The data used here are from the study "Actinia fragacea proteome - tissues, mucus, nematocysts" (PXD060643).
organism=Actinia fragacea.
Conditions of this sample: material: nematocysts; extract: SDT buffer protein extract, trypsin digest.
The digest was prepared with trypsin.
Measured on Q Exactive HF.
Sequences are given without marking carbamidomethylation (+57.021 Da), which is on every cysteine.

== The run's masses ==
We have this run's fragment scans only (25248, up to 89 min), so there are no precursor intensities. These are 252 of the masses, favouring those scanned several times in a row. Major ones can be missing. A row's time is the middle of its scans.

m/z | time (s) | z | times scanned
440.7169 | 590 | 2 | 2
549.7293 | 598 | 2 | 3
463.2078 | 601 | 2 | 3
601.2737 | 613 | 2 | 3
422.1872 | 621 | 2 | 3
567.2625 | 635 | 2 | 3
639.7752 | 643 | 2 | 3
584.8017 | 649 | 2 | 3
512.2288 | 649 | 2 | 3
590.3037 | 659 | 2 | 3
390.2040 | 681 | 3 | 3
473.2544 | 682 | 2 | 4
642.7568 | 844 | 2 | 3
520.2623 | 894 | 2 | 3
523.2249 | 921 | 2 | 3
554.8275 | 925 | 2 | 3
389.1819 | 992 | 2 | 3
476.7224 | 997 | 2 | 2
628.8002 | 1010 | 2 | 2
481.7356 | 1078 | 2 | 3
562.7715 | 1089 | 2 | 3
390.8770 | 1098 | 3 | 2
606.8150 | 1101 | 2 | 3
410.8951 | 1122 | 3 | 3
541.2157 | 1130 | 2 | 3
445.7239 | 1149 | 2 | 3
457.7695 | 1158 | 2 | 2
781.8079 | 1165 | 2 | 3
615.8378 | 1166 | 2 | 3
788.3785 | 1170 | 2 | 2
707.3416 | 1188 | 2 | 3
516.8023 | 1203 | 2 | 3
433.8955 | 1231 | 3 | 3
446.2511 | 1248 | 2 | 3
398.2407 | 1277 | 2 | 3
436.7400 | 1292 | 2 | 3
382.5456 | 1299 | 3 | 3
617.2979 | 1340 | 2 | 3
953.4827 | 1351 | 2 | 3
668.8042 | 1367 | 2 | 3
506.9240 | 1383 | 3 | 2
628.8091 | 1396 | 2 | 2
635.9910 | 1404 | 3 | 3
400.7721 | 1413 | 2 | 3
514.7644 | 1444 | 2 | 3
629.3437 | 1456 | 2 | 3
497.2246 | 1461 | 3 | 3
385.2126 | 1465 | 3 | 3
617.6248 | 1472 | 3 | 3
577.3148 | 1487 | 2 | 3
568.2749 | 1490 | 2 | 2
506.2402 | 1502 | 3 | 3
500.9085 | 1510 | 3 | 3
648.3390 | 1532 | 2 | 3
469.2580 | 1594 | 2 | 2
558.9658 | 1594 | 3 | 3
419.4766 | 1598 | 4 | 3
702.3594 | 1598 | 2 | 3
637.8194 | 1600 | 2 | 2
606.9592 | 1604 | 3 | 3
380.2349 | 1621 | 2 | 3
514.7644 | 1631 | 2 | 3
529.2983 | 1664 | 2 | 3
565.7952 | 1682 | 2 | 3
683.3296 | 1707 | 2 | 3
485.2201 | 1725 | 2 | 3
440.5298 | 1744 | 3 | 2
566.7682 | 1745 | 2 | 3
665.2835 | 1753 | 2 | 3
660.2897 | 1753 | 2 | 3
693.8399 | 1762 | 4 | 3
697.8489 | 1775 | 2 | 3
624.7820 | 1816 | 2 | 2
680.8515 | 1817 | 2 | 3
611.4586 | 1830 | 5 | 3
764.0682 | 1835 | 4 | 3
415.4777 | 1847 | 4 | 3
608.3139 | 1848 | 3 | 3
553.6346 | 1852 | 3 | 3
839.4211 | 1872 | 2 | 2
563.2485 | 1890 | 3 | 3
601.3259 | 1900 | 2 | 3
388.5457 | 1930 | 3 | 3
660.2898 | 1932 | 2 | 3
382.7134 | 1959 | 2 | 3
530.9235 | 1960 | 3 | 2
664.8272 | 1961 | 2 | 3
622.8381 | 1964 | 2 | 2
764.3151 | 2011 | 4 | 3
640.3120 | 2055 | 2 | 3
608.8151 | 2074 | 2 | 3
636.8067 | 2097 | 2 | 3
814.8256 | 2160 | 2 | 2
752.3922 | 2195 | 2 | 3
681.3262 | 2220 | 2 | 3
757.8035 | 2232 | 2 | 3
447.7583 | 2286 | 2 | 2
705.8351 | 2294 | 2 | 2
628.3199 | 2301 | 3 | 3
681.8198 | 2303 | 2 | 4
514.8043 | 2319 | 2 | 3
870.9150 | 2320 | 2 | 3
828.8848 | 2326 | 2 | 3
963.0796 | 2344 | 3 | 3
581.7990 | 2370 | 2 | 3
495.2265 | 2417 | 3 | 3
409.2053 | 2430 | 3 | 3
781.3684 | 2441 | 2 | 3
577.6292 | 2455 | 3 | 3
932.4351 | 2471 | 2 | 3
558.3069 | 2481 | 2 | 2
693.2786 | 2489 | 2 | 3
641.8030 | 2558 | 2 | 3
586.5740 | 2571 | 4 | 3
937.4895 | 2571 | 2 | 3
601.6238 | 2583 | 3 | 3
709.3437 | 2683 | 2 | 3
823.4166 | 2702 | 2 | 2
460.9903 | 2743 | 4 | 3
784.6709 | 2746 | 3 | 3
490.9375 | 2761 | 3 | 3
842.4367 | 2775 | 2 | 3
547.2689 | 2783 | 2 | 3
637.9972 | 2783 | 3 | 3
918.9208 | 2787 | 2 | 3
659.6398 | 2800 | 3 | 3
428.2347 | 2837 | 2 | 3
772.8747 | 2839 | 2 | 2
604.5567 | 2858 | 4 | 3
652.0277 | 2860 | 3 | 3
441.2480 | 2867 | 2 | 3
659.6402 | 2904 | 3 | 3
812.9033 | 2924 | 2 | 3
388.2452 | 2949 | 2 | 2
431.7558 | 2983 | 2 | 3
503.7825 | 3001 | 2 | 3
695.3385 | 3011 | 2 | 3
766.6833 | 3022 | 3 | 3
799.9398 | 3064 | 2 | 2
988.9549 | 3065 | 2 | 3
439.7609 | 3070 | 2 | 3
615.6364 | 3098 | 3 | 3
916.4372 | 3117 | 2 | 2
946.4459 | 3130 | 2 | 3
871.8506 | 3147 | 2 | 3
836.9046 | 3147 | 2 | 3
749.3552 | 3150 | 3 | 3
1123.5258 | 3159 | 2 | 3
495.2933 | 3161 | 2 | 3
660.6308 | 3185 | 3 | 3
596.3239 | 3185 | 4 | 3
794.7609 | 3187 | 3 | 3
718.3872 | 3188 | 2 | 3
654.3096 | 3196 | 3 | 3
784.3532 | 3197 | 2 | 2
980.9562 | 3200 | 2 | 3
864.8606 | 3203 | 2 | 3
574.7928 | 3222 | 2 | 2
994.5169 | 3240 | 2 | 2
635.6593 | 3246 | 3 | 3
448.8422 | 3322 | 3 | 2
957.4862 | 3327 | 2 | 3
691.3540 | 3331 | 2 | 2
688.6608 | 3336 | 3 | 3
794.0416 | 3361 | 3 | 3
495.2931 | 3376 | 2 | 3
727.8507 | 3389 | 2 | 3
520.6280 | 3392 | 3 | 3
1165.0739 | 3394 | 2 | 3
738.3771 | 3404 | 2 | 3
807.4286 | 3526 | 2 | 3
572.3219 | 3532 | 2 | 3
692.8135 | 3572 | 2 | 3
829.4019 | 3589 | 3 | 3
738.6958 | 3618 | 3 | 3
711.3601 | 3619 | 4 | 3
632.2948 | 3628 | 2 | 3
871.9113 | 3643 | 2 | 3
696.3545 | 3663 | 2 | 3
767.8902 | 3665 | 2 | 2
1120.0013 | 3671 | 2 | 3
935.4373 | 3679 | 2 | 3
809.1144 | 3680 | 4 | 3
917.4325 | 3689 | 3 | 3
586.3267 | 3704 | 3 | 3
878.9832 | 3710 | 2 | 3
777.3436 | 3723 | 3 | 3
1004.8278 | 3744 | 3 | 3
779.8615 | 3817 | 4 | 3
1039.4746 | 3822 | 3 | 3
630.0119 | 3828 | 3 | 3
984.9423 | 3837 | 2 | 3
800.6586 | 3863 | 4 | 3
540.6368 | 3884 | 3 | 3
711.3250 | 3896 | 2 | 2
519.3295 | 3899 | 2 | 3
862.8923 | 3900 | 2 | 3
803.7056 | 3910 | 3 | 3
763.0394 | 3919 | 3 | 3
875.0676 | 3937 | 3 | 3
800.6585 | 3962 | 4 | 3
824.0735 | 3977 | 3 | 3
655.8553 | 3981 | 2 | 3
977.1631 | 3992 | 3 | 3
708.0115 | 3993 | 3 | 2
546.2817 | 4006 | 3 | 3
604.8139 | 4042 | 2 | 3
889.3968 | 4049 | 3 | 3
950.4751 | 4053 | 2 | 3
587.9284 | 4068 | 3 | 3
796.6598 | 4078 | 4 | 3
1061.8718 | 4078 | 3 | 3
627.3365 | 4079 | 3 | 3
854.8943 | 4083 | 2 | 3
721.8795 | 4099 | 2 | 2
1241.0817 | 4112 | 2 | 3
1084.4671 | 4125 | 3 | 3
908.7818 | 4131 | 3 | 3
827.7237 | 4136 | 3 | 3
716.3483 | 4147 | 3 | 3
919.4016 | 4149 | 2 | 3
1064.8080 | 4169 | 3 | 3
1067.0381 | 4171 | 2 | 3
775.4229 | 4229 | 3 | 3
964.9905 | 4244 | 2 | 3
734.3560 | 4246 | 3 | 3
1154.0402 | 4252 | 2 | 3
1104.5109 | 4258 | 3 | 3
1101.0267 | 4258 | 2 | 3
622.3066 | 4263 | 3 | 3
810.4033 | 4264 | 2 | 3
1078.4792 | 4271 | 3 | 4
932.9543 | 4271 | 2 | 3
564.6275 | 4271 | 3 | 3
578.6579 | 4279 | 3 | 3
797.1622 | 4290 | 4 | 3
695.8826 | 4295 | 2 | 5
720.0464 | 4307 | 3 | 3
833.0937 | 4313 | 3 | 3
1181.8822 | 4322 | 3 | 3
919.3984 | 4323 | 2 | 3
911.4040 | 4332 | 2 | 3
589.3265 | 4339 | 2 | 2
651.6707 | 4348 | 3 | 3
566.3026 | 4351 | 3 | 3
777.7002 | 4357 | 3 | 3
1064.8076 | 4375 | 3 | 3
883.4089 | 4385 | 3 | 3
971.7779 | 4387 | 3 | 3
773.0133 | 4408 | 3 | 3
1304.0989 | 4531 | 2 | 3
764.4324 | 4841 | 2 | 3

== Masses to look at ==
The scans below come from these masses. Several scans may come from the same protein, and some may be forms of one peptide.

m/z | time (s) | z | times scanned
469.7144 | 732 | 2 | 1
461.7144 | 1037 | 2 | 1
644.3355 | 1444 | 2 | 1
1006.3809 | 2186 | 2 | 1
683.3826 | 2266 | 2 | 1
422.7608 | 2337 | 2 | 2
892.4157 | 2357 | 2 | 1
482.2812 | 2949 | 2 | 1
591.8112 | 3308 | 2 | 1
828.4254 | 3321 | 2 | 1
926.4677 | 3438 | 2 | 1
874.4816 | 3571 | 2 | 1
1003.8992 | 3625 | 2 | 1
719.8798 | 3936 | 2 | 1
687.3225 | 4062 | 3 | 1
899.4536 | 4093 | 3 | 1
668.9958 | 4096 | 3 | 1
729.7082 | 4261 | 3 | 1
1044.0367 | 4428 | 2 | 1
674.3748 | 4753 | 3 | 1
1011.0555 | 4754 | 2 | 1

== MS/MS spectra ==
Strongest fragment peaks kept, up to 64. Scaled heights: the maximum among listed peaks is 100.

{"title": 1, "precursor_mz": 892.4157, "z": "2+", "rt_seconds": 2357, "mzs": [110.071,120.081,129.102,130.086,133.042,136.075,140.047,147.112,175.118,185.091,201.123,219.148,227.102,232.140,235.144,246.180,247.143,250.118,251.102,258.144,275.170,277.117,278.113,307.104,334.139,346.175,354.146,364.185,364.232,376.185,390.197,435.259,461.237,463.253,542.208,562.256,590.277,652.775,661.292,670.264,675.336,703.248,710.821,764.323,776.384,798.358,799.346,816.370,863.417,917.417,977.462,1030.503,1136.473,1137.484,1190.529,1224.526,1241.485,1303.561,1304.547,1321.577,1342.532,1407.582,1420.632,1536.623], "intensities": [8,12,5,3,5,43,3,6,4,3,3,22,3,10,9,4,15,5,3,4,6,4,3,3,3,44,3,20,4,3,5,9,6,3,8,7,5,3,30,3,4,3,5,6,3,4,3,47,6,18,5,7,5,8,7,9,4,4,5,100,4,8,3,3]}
Labelled peaks:
175.118 y1
232.140 y2
562.256 y5
675.336 y6
776.384 y7
863.417 y8
977.462 y9
1137.484 y10
1224.526 y11
1321.577 y12
661.292 y12^2+
1420.632 y13
710.821 y13^2+
201.123 b2
364.185 b3
463.253 b4
1303.561 y12-H2O
1304.547 y12-NH3
652.775 y12-NH3^2+
346.175 b3-H2O
435.259 a4
185.091 internal PS
251.102 internal SY
133.042 imm(C(cam))
136.075 imm(Y)
Candidate: LSYVPSCNSTITNDGR
Match probability: 0.99
Protein: carbonic anhydrase (LOC116291885, A0A6P8HEW8, Actinia tenebrosa)

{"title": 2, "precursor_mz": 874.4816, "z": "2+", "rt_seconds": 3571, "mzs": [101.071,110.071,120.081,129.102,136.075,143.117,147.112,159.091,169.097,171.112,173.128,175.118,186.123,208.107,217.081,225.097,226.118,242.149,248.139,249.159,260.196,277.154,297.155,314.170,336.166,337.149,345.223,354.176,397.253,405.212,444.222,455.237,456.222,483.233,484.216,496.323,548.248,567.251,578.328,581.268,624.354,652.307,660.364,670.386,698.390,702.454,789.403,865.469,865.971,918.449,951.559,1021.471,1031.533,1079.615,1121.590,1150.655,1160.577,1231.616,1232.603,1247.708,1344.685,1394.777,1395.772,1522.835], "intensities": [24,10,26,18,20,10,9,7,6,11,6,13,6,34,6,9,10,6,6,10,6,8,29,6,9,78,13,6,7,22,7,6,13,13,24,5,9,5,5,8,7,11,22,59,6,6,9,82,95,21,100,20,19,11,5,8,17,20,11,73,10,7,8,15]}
Labelled peaks:
175.118 y1
670.386 y6
951.559 y9
1079.615 y10
1150.655 y11
1247.708 y12
624.354 y12^2+
1394.777 y13
1522.835 y14
226.118 b2
354.176 b3
208.107 b2-H2O
336.166 b3-H2O
337.149 b3-NH3
483.233 b4-H2O
484.216 b4-NH3
581.268 b5-NH3
652.307 b6-NH3
101.071 a1
865.469 parent-H2O^2+
169.097 internal PA
297.155 internal PAQ
444.222 internal QFPA
578.328 internal PAQPAI
120.081 imm(F)
865.971 parent-H2O^2+ isotope
1395.772 y13 isotope
Candidate: QPQFPAQPAIPSPLTR
Match probability: 0.99
Protein: ELAV-like protein 1-B (LOC116299148, A0A6P8IDN6, Actinia tenebrosa)

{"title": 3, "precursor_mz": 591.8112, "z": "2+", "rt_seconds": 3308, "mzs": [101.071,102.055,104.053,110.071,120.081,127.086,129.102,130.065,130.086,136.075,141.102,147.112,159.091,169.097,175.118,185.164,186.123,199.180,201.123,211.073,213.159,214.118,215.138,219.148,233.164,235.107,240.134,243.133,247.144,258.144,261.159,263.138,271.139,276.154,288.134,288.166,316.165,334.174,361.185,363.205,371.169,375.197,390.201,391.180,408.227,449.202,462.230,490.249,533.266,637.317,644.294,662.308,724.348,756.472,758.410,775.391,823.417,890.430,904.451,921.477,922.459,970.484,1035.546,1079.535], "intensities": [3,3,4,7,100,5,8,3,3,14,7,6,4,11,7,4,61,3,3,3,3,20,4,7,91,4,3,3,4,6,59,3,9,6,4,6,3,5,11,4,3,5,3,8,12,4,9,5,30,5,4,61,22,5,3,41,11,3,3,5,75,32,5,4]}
Labelled peaks:
147.112 y1
261.159 y2
408.227 y3
662.308 b5
775.391 b6
922.459 b7
129.102 y1-H2O
130.086 y1-NH3
1035.546 y8-H2O
644.294 b5-H2O
904.451 b7-H2O
102.055 a1
533.266 internal FE[Methyl]KN
120.081 imm(F)
Candidate: EFE[Methyl]KNLFNK
Match probability: 0.20
Runners-up: E[Methyl]FEKNLFNK 0.15; HSQRQRGGTR 0.05; EFEK[Methyl]NLFNK 0.05
Protein: Coatomer subunit zeta (LOC116293720, A0A6P8HWK7, Actinia tenebrosa), if the peptide is right

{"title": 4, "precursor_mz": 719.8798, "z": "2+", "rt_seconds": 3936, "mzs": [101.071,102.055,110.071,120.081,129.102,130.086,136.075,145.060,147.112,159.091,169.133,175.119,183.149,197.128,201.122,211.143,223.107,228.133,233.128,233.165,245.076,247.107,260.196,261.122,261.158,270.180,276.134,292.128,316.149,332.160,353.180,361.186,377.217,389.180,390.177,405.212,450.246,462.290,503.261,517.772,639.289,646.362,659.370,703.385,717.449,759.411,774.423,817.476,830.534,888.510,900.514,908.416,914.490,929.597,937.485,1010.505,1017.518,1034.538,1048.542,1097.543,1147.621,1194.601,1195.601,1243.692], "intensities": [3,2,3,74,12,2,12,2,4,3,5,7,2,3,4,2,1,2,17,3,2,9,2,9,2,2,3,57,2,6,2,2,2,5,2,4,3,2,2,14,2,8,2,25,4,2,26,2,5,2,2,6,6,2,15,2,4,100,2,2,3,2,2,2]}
Labelled peaks:
175.119 y1
450.246 y3
646.362 y5
703.385 y6
774.423 y7
937.485 y8
1034.538 y9
517.772 y9^2+
1147.621 y10
145.060 b2
292.128 b3
405.212 b4
1017.518 y9-NH3
377.217 a4
169.133 internal PV-CO
183.149 internal LP-CO
197.128 internal PV
211.143 internal LP
233.128 internal PY-CO
233.165 internal FL-CO
261.122 internal PY
261.158 internal FL
276.134 internal FQ
332.160 internal PYA
389.180 internal PYAG
101.071 imm(Q)
120.081 imm(F)
136.075 imm(Y)
Candidate: SGFLPYAGPVFQR
Match probability: 0.99
Protein: Transportin-1-like (LOC116300679, A0A6P8IFD4, Actinia tenebrosa)

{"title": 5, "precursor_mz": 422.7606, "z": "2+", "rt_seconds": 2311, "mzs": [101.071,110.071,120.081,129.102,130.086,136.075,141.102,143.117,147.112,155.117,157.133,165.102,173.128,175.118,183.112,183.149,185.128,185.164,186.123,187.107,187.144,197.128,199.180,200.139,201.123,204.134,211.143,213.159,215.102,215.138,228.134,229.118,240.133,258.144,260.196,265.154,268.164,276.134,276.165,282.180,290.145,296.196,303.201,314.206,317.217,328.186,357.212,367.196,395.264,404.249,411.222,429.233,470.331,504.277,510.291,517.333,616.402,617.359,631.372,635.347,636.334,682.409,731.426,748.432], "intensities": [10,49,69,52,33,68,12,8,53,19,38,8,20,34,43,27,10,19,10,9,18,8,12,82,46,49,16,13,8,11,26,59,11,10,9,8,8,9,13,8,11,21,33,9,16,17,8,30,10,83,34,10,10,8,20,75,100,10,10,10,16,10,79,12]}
Labelled peaks:
147.112 y1
204.134 y2
303.201 y3
404.249 y4
517.333 y5
616.402 y6
731.426 y7
229.118 b2
328.186 b3
129.102 y1-H2O
130.086 y1-NH3
186.123 y2-H2O
187.107 y2-NH3
357.212 y7-H2O^2+
201.123 a2
240.133 internal TVG-H2O
258.144 internal TVG
296.196 internal VLT-H2O
314.206 internal VLT
429.233 internal DVLT
Candidate: IDVLTVGK
Match probability: 0.98
Protein: Uncharacterized protein LOC116299477 (LOC116299477, A0A6P8IE38, Actinia tenebrosa)

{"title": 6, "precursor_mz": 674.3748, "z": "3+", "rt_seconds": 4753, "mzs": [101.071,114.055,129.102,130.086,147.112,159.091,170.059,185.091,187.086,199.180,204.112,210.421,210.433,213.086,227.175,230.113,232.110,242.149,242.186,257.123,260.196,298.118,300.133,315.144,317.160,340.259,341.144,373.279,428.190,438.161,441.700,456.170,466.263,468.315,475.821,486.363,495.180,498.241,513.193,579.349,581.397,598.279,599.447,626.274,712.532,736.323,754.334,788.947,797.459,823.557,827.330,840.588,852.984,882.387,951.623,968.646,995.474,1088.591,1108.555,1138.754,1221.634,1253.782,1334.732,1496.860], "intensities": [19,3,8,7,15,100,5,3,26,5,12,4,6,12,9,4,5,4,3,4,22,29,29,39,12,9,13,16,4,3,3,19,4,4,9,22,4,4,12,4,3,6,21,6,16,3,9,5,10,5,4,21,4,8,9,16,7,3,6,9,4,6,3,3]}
Labelled peaks:
147.112 y1
260.196 y2
373.279 y3
486.363 y4
599.447 y5
712.532 y6
840.588 y7
968.646 y8
1138.754 y10
1253.782 y11
1496.860 y13
797.459 y14^2+
114.055 b1
300.133 b2
428.190 b3
129.102 y1-H2O
130.086 y1-NH3
242.186 y2-H2O
823.557 y7-NH3
951.623 y8-NH3
788.947 y14-NH3^2+
852.984 y15-NH3^2+
185.091 internal PD-CO
199.180 internal II-CO
213.086 internal PD
227.175 internal II
242.149 internal LQ
257.123 internal QQ
315.144 internal WQ
340.259 internal IIL
341.144 internal QPD
456.170 internal PDQD
468.315 internal QIIL
513.193 internal PDQDG
626.274 internal PDQDGL
101.071 imm(Q)
159.091 imm(W)
Candidate: [Acetyl]-AWQPDQDGLQQIILLLK
Match probability: 0.99
Protein: Transportin-1-like (LOC116300679, A0A6P8IFD4, Actinia tenebrosa)

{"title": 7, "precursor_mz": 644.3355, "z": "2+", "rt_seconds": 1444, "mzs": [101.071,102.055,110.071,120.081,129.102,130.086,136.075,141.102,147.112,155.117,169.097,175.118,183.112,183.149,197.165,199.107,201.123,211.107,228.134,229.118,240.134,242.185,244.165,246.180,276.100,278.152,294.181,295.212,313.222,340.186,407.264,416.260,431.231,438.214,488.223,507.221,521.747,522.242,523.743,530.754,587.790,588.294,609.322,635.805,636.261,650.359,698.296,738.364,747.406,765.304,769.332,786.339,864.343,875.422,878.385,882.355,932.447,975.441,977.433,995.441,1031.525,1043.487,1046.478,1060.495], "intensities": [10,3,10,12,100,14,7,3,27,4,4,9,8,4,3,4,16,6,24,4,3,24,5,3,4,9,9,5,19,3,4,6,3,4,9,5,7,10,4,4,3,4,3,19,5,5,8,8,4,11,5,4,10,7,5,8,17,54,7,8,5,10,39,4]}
Labelled peaks: none made
Candidate: unknown
Seems to contain ions of: EVQGHESDLFK (2+, m/z 644.81): y1 147.112, b2 229.118, y2 294.181, y3 407.264, y5 609.322, y6 738.364, y7 875.422, b8 882.355, y8 932.447, b9 995.441

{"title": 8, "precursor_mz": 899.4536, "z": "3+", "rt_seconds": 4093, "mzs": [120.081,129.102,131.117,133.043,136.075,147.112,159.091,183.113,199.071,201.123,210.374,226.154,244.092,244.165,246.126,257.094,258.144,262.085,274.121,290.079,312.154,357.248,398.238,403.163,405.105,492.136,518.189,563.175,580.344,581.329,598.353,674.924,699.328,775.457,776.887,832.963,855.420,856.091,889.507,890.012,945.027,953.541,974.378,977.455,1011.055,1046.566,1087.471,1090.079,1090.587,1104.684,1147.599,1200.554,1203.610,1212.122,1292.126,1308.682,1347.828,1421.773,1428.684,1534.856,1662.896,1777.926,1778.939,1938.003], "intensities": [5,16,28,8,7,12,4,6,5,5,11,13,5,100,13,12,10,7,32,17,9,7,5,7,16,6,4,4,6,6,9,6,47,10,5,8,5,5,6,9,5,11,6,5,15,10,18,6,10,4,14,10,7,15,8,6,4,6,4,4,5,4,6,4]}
Labelled peaks:
147.112 y1
244.165 y2
357.248 y3
1347.828 y12
775.457 y14^2+
832.963 y15^2+
889.507 y16^2+
953.541 y17^2+
1011.055 y18^2+
1046.566 y19^2+
1090.079 y20^2+
1147.599 y21^2+
1212.122 y22^2+
1292.126 y23^2+
274.121 b2
403.163 b3
518.189 b4
129.102 y1-H2O
226.154 y2-H2O
945.027 y17-NH3^2+
1203.610 y22-NH3^2+
246.126 a2
244.092 internal DQ
262.085 internal CE-CO
290.079 internal CE
405.105 internal CED
492.136 internal CEDS
133.043 imm(C(cam))
890.012 y16^2+ isotope
1090.587 y20^2+ isotope
Candidate: ICEDSADQLDSDALNRPLNVLIPK
Match probability: 0.99
Protein: Transportin-1-like (LOC116300679, A0A6P8IFD4, Actinia tenebrosa)

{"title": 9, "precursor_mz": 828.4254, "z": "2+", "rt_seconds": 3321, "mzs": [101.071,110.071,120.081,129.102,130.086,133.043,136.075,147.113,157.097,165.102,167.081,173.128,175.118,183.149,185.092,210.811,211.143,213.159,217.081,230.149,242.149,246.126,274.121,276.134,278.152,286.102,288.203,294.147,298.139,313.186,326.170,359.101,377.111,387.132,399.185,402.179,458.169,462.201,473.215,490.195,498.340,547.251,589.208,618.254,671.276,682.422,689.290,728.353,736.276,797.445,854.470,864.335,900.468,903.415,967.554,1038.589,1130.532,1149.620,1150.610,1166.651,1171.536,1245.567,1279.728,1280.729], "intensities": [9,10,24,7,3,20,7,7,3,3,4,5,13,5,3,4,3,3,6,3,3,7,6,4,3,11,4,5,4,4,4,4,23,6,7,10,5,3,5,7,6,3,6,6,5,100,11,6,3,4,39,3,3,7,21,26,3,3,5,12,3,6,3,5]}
Labelled peaks:
175.118 y1
288.203 y2
498.340 y4
682.422 y6
797.445 y7
854.470 y8
967.554 y9
1038.589 y10
1166.651 y11
1279.728 y12
217.081 b2
377.111 b3
490.195 b4
618.254 b5
689.290 b6
1149.620 y11-NH3
359.101 b3-H2O
671.276 b6-H2O
462.201 a4
157.097 internal PS-CO
167.081 internal PS-H2O
183.149 internal PL-CO
185.092 internal PS
211.143 internal PL
242.149 internal LQ
246.126 internal CL-CO
274.121 internal CL
313.186 internal LQA
402.179 internal CLQ
473.215 internal CLQA
101.071 imm(Q)
133.043 imm(C(cam))
1280.729 y12 isotope
Candidate: SECLQAIGDPSPLIR
Match probability: 0.99
Protein: Transportin-1-like (LOC116300679, A0A6P8IFD4, Actinia tenebrosa)

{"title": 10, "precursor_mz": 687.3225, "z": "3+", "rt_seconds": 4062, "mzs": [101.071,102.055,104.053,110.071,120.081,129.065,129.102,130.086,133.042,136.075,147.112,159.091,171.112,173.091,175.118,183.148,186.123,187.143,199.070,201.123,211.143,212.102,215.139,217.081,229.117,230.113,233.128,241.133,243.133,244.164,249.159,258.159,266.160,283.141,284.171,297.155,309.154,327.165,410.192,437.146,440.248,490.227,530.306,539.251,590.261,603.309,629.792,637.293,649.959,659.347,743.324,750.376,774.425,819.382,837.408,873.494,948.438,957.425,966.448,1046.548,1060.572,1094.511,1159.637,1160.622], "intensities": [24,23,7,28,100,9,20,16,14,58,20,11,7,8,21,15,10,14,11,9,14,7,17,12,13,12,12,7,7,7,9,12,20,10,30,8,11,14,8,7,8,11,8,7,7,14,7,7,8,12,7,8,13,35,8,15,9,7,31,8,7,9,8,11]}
Labelled peaks:
147.112 y1
284.171 y2
530.306 y4
659.347 y5
819.382 y6
410.192 y6^2+
211.143 b2
440.248 b4
603.309 b5
750.376 b6
837.408 b7
966.448 b8
1094.511 b9
957.425 b15^2+
129.102 y1-H2O
130.086 y1-NH3
266.160 y2-H2O
948.438 b8-H2O
183.148 a2
199.070 internal SE-H2O
212.102 internal TQ-H2O
217.081 internal SE
230.113 internal TQ
309.154 internal PTQ-H2O
327.165 internal PTQ
437.146 internal FCE
490.227 internal PTQY
637.293 internal PTQYF
101.071 imm(Q)
102.055 imm(E)
110.071 imm(H)
120.081 imm(F)
133.042 imm(C(cam))
136.075 imm(Y)
Candidate: LPTQYFSEQFCEFVHK
Match probability: 0.99
Protein: mitogen-activated protein kinase kinase (LOC116294634, A0A6P8HZU5, Actinia tenebrosa)

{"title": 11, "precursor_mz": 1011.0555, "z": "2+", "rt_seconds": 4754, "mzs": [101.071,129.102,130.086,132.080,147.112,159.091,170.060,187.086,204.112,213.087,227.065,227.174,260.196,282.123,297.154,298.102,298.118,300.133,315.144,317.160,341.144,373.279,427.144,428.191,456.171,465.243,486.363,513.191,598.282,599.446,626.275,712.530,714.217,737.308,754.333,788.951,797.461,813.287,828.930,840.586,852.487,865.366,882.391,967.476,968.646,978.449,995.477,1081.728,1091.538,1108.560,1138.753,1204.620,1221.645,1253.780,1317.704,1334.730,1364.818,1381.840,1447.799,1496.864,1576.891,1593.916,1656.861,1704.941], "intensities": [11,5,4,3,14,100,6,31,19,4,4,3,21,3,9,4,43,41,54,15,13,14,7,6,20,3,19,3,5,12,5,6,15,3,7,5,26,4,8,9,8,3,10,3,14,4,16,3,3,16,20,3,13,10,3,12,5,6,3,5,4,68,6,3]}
Same neutral mass as scan 6, at another charge and at about the same time. The peaks in common include scan 6's y5, y6, y7, y8, y10, y11, y13 and y14^2+.
Labelled peaks:
147.112 y1
260.196 y2
373.279 y3
486.363 y4
599.446 y5
712.530 y6
840.586 y7
968.646 y8
1081.728 y9
1138.753 y10
1253.780 y11
1381.840 y12
1496.864 y13
1593.916 y14
797.461 y14^2+
300.133 b2
428.191 b3
129.102 y1-H2O
130.086 y1-NH3
1364.818 y12-NH3
1576.891 y14-NH3
788.951 y14-NH3^2+
1704.941 y15-NH3
852.487 y15-H2O^2+
282.123 b2-H2O
213.087 internal PD
227.174 internal II
315.144 internal WQ
341.144 internal QPD
456.171 internal PDQD
513.191 internal PDQDG
626.275 internal PDQDGL
101.071 imm(Q)
159.091 imm(W)
Candidate: [Acetyl]-AWQPDQDGLQQIILLLK
Match probability: 0.99
Protein: Transportin-1-like (LOC116300679, A0A6P8IFD4, Actinia tenebrosa)

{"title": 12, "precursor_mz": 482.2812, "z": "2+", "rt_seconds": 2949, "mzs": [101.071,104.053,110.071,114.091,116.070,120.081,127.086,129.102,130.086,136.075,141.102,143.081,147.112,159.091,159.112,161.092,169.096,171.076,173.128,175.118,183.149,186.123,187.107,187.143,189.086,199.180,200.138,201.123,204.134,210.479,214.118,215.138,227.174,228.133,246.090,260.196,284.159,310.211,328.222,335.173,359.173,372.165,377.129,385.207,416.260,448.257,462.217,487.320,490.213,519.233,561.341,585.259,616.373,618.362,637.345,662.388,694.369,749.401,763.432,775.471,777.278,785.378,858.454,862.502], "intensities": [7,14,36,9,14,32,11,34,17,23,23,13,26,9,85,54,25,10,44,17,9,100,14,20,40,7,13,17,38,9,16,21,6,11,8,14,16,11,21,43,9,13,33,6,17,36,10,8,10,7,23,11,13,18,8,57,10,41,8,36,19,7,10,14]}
Labelled peaks:
147.112 y1
204.134 y2
335.173 y3
448.257 y4
561.341 y5
662.388 y6
775.471 y7
862.502 y8
189.086 b2
129.102 y1-H2O
130.086 y1-NH3
186.123 y2-H2O
187.107 y2-NH3
171.076 b2-H2O
284.159 b3-H2O
385.207 b4-H2O
161.092 a2
310.211 internal LTI-H2O
328.222 internal LTI
104.053 imm(M)
Candidate: TSLTILMGK
Match probability: 0.99
Protein: non-specific serine/threonine protein kinase (LOC116290229, A0A6P8HBT0, Actinia tenebrosa)

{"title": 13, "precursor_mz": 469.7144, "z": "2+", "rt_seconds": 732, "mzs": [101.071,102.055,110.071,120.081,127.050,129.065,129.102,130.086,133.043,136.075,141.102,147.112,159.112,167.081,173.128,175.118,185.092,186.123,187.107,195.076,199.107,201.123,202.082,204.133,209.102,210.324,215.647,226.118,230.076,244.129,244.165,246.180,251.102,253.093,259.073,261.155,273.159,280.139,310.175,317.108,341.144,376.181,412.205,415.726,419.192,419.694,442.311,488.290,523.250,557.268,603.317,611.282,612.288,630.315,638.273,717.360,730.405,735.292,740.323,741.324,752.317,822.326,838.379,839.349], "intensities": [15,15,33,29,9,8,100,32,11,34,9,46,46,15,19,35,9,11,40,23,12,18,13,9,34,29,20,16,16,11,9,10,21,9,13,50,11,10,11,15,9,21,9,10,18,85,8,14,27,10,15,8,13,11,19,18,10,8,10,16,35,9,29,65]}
Labelled peaks:
147.112 y1
261.155 y2
376.181 y3
523.250 y4
638.273 y5
752.317 y6
839.349 y7
187.107 b2
129.102 y1-H2O
130.086 y1-NH3
244.129 y2-NH3
735.292 y6-NH3
822.326 y7-NH3
159.112 a2
317.108 internal SND
120.081 imm(F)
Candidate: VSNDFDNK
Match probability: 0.99
Protein: non-specific serine/threonine protein kinase (LOC116290229, A0A6P8HBT0, Actinia tenebrosa)

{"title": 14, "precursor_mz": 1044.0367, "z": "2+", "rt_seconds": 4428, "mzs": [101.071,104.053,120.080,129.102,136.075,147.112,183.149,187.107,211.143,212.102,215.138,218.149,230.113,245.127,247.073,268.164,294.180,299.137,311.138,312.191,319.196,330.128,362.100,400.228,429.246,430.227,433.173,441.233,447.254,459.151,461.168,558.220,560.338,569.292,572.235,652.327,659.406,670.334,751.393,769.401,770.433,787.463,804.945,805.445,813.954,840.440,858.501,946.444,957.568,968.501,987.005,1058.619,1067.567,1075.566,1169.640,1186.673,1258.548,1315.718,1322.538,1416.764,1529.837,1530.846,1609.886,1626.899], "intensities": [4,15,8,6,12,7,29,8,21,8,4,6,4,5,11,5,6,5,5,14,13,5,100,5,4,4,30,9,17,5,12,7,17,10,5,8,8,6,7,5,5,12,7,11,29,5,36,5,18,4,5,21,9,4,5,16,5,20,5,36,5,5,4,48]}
Labelled peaks:
147.112 y1
218.149 y2
319.196 y3
447.254 y4
560.338 y5
659.406 y6
787.463 y7
858.501 y8
957.568 y9
1058.619 y10
1186.673 y11
1315.718 y12
1416.764 y13
1529.837 y14
1626.899 y15
813.954 y15^2+
247.073 b2
362.100 b3
461.168 b4
558.220 b5
129.102 y1-H2O
429.246 y4-H2O
430.227 y4-NH3
770.433 y7-NH3
1169.640 y11-NH3
1609.886 y15-NH3
804.945 y15-H2O^2+
805.445 y15-NH3^2+
433.173 a4
183.149 internal PI-CO
211.143 internal PI
212.102 internal QT-H2O
215.138 internal IT
230.113 internal QT
294.180 internal PIT-H2O
312.191 internal PIT
330.128 internal DDV
441.233 internal PITE
569.292 internal PITEQ
670.334 internal PITEQT
101.071 imm(Q)
104.053 imm(M)
1530.846 y14 isotope
Candidate: MDDVPITEQTVAQVIQTAK
Match probability: 0.99
Protein: Coatomer subunit zeta (LOC116293720, A0A6P8HWK7, Actinia tenebrosa)

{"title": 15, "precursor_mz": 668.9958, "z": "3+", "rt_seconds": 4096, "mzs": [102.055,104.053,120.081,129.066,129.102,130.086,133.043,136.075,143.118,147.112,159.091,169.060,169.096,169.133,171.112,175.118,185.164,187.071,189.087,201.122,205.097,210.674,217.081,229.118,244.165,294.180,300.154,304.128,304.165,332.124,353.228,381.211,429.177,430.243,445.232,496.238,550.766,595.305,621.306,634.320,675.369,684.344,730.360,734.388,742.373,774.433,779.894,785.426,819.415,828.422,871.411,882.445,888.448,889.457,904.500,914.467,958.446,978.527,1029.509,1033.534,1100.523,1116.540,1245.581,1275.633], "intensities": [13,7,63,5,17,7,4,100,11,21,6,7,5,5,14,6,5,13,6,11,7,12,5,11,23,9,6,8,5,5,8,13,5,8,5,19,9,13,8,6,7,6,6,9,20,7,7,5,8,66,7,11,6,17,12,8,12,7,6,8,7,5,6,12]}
Labelled peaks:
147.112 y1
294.180 y2
381.211 y3
496.238 y4
595.305 y5
742.373 y6
871.411 y7
958.446 y8
730.360 y12^2+
779.894 y13^2+
828.422 y14^2+
187.071 b2
129.102 y1-H2O
130.086 y1-NH3
819.415 y14-H2O^2+
169.060 b2-H2O
332.124 b3-H2O
429.177 b4-H2O
684.344 b6-H2O
882.445 b8-H2O
1029.509 b9-H2O
1116.540 b10-H2O
1245.581 b11-H2O
102.055 a1
189.087 internal SE-CO
217.081 internal SE
353.228 internal PVR
120.081 imm(F)
136.075 imm(Y)
Candidate: EGYPVRPTFSEFVDSFK
Match probability: 0.99
Protein: non-specific serine/threonine protein kinase (LOC116290229, A0A6P8HBT0, Actinia tenebrosa)

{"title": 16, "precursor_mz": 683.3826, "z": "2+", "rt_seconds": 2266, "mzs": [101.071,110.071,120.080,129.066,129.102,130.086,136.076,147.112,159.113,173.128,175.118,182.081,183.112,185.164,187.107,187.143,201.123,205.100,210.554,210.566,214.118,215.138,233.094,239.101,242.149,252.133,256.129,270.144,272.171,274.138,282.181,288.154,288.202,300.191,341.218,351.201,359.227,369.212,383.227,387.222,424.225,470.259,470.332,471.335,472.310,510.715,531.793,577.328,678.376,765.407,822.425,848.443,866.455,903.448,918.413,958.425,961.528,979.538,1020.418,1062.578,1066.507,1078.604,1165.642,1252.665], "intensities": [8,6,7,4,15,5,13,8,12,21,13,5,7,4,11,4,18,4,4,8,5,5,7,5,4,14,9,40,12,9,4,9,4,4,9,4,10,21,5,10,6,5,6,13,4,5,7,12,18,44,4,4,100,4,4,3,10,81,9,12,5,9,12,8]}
Labelled peaks:
175.118 y1
577.328 y5
678.376 y6
765.407 y7
866.455 y8
979.538 y9
1078.604 y10
1165.642 y11
1252.665 y12
201.123 b2
288.154 b3
387.222 b4
848.443 y8-H2O
961.528 y9-H2O
183.112 b2-H2O
270.144 b3-H2O
369.212 b4-H2O
173.128 a2
359.227 a4
159.113 internal SV-CO
187.107 internal SV
187.143 internal LT-CO
215.138 internal LT
256.129 internal SSV-H2O
274.138 internal SSV
282.181 internal SVL-H2O
300.191 internal SVL
Candidate: LSSVLTSTTTVTR
Match probability: 0.99
Protein: non-specific serine/threonine protein kinase (LOC116290229, A0A6P8HBT0, Actinia tenebrosa)

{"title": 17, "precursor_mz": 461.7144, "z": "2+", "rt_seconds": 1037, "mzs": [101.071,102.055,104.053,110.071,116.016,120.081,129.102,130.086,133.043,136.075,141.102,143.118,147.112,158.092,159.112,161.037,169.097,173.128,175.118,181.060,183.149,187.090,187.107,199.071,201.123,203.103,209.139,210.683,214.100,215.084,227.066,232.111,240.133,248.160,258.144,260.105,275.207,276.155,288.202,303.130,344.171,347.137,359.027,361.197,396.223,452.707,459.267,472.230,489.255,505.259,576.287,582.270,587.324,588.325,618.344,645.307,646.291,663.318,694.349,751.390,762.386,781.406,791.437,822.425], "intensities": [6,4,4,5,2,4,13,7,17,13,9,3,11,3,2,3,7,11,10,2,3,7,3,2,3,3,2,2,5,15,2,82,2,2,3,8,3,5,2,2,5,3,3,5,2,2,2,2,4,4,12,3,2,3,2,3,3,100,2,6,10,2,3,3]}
Labelled peaks:
175.118 y1
361.197 y2
489.255 y3
576.287 y4
663.318 y5
762.386 y6
260.105 b2
347.137 b3
158.092 y1-NH3
344.171 y2-NH3
472.230 y3-NH3
645.307 y5-H2O
646.291 y5-NH3
133.043 a1
232.111 a2
452.707 parent-H2O^2+
159.112 internal VS-CO
169.097 internal VS-H2O
187.107 internal VS
303.130 internal SSQ
101.071 imm(Q)
Candidate: CVSSQWR
Match probability: 0.99
Protein: Prolow-density lipoprotein receptor-related protein 1-like (LOC116293445, A0A6P8HK20, Actinia tenebrosa)

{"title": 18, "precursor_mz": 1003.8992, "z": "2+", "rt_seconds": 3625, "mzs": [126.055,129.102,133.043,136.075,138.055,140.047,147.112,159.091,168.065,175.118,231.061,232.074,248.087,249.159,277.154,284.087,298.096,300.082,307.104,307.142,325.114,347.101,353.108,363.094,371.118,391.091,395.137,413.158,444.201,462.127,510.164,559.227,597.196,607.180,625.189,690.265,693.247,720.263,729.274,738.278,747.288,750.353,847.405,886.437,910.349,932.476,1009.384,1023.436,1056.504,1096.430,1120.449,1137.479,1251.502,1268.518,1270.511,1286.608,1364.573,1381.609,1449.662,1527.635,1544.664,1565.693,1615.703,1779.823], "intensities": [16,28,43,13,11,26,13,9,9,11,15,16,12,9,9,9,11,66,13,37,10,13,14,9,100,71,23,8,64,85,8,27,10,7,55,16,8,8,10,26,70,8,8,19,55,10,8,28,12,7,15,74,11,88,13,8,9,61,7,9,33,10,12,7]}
Labelled peaks:
147.112 y1
307.142 y2
444.201 y3
559.227 y4
690.265 y5
747.288 y6
910.349 y7
1023.436 y8
1137.479 y9
1268.518 y10
1381.609 y11
1544.664 y12
1615.703 y13
231.061 b2
391.091 b3
462.127 b4
625.189 b5
738.278 b6
1096.430 b9
129.102 y1-H2O
729.274 y6-H2O
1120.449 y9-NH3
1251.502 y10-NH3
1364.573 y11-NH3
1527.635 y12-NH3
607.180 b5-H2O
720.263 b6-H2O
363.094 a3
597.196 a5
232.074 internal CA
249.159 internal YL-CO
277.154 internal YL
298.096 internal HC
347.101 internal DCA
395.137 internal CAY
510.164 internal DCAY
133.043 imm(C(cam))
136.075 imm(Y)
Candidate: DDCAYLMNLYGMDHCK at M+1
Match probability: 0.99
Protein: Uncharacterized protein LOC116297886 (LOC116297886, A0A6P8I2N1, Actinia tenebrosa)

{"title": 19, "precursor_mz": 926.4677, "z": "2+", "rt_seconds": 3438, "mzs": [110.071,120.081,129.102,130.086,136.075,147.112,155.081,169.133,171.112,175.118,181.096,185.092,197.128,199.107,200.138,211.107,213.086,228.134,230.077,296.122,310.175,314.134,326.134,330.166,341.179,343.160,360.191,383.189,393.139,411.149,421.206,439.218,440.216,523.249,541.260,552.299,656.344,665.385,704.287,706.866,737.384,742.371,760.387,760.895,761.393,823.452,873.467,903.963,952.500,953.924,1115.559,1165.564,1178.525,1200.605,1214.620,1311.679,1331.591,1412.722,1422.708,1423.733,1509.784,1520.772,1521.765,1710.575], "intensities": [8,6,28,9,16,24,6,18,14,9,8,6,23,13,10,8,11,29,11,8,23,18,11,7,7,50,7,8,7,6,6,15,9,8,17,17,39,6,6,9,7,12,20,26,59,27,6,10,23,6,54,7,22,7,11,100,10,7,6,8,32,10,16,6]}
Labelled peaks:
147.112 y1
310.175 y2
439.218 y3
552.299 y4
665.385 y5
823.452 y7
952.500 y8
1115.559 y9
1214.620 y10
1311.679 y11
656.344 y11^2+
1412.722 y12
706.866 y12^2+
1509.784 y13
228.134 b2
343.160 b3
440.216 b4
541.260 b5
737.384 b7
129.102 y1-H2O
130.086 y1-NH3
421.206 y3-H2O
211.107 b2-NH3
326.134 b3-NH3
523.249 b5-H2O
200.138 a2
169.133 internal PV-CO
171.112 internal PT-CO
181.096 internal PT-H2O
185.092 internal DP-CO
197.128 internal PV
199.107 internal PT
213.086 internal DP
230.077 internal ND
296.122 internal DPT-H2O
314.134 internal DPT
360.191 internal PVY
136.075 imm(Y)
Candidate: LNDPTPVYEGTIIEYK
Match probability: 0.90
Protein: Uncharacterized protein LOC116299477 (LOC116299477, A0A6P8IE38, Actinia tenebrosa)

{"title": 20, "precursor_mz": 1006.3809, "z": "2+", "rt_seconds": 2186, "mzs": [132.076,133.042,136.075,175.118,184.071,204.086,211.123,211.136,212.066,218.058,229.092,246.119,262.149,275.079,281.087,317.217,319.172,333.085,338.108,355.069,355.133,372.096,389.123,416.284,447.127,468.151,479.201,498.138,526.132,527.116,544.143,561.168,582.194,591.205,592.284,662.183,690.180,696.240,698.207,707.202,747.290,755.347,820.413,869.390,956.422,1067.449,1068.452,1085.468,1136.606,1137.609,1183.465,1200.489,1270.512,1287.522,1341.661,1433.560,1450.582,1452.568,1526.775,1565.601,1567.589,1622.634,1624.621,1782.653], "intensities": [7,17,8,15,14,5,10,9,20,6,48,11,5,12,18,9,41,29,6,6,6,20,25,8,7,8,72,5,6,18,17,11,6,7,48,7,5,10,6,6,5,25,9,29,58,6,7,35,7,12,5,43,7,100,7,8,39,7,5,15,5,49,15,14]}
Labelled peaks:
175.118 y1
262.149 y2
319.172 y3
479.201 y4
592.284 y5
755.347 y6
869.390 y7
956.422 y8
1085.468 y9
1200.489 y10
1287.522 y11
1450.582 y12
1565.601 y13
1622.634 y14
1782.653 y15
447.127 b4
1067.449 y9-H2O
1183.465 y10-NH3
1433.560 y12-NH3
212.066 b2-H2O
372.096 b3-H2O
544.143 b5-H2O
707.202 b6-H2O
218.058 internal CG
333.085 internal DCG
133.042 imm(C(cam))
136.075 imm(Y)
1068.452 y9-H2O isotope
Candidate: NDCGDYSDESNYLCGSR
Match probability: 0.90
Protein: Prolow-density lipoprotein receptor-related protein 1-like (LOC116293445, A0A6P8HK20, Actinia tenebrosa)

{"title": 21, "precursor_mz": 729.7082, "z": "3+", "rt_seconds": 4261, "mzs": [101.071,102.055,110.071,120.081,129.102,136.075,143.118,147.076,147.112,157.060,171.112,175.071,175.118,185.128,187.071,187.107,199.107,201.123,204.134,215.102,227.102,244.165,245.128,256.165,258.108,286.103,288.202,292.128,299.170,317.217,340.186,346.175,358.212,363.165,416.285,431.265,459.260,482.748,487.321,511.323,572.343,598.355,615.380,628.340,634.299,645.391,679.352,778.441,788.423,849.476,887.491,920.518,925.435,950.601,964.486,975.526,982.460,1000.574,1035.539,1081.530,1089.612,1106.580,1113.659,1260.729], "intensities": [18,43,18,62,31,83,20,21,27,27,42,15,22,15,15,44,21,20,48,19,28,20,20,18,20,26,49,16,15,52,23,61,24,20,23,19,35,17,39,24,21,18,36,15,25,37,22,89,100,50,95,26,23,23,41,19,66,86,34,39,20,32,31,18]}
Labelled peaks:
147.112 y1
204.134 y2
317.217 y3
416.285 y4
487.321 y5
244.165 y5^2+
615.380 y6
778.441 y7
849.476 y8
920.518 y9
1035.539 y10
1106.580 y11
175.071 b2
982.460 b9
1081.530 b10
634.299 b12^2+
129.102 y1-H2O
187.107 y2-NH3
598.355 y6-NH3
157.060 b2-H2O
286.103 b3-H2O
147.076 a2
143.118 internal AV-CO
171.112 internal AV
187.071 internal AD
199.107 internal EP-CO
227.102 internal EP
258.108 internal ADA
292.128 internal YQ
299.170 internal QAV
363.165 internal AYQ
679.352 internal PPHIYA
101.071 imm(Q)
102.055 imm(E)
110.071 imm(H)
136.075 imm(Y)
Candidate: SSEPPHIYAVADAAYQAVLGK
Match probability: 0.99
Protein: non-specific serine/threonine protein kinase (LOC116290229, A0A6P8HBT0, Actinia tenebrosa)

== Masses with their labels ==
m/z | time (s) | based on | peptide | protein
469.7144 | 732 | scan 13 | VSNDFDNK | non-specific serine/threonine protein kinase (A0A6P8HBT0)
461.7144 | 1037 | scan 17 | CVSSQWR | Prolow-density lipoprotein receptor-related protein 1-like (A0A6P8HK20)
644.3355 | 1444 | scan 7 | not assigned | -
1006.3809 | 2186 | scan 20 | NDCGDYSDESNYLCGSR | Prolow-density lipoprotein receptor-related protein 1-like (A0A6P8HK20)
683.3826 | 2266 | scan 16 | LSSVLTSTTTVTR | non-specific serine/threonine protein kinase (A0A6P8HBT0)
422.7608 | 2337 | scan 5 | IDVLTVGK | Uncharacterized protein LOC116299477 (A0A6P8IE38)
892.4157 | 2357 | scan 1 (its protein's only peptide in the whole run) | LSYVPSCNSTITNDGR | carbonic anhydrase (A0A6P8HEW8) (rests on one peptide)
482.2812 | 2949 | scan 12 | TSLTILMGK | non-specific serine/threonine protein kinase (A0A6P8HBT0)
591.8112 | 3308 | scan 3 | EFE[Methyl]KNLFNK (only a guess) | Coatomer subunit zeta (A0A6P8HWK7), if the peptide is right
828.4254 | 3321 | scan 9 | SECLQAIGDPSPLIR | Transportin-1-like (A0A6P8IFD4)
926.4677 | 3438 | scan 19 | LNDPTPVYEGTIIEYK | Uncharacterized protein LOC116299477 (A0A6P8IE38)
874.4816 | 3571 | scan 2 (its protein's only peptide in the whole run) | QPQFPAQPAIPSPLTR | ELAV-like protein 1-B (A0A6P8IDN6) (rests on one peptide)
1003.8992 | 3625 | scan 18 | DDCAYLMNLYGMDHCK at M+1 | Uncharacterized protein LOC116297886 (A0A6P8I2N1)
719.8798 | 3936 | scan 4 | SGFLPYAGPVFQR | Transportin-1-like (A0A6P8IFD4)
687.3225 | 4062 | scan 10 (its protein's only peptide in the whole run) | LPTQYFSEQFCEFVHK | mitogen-activated protein kinase kinase (A0A6P8HZU5) (rests on one peptide)
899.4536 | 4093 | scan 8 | ICEDSADQLDSDALNRPLNVLIPK | Transportin-1-like (A0A6P8IFD4)
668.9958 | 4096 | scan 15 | EGYPVRPTFSEFVDSFK | non-specific serine/threonine protein kinase (A0A6P8HBT0)
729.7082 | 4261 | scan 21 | SSEPPHIYAVADAAYQAVLGK | non-specific serine/threonine protein kinase (A0A6P8HBT0)
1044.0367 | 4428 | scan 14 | MDDVPITEQTVAQVIQTAK | Coatomer subunit zeta (A0A6P8HWK7)
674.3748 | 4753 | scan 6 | [Acetyl]-AWQPDQDGLQQIILLLK | Transportin-1-like (A0A6P8IFD4)
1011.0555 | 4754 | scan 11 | [Acetyl]-AWQPDQDGLQQIILLLK | Transportin-1-like (A0A6P8IFD4)

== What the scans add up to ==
- Scans 4, 6, 8, 9 and 11: 4 peptides of Transportin-1-like (LOC116300679, A0A6P8IFD4, Actinia tenebrosa). These scans cover residues 2-18, 91-105, 153-176 and 593-605 of its 884 residues.
- Scans 5 and 19: 2 peptides of Uncharacterized protein LOC116299477 (LOC116299477, A0A6P8IE38, Actinia tenebrosa). These scans cover residues 57-64 and 298-313 of its 463 residues.
- Scans 12, 13, 15, 16 and 21: 5 peptides of non-specific serine/threonine protein kinase (LOC116290229, A0A6P8HBT0, Actinia tenebrosa). These scans cover residues 70-90, 308-320, 579-587, 606-613 and 633-649 of its 986 residues.
- Scans 17 and 20: 2 peptides of Prolow-density lipoprotein receptor-related protein 1-like (LOC116293445, A0A6P8HK20, Actinia tenebrosa). These scans cover residues 654-660 and 705-721 of its 931 residues.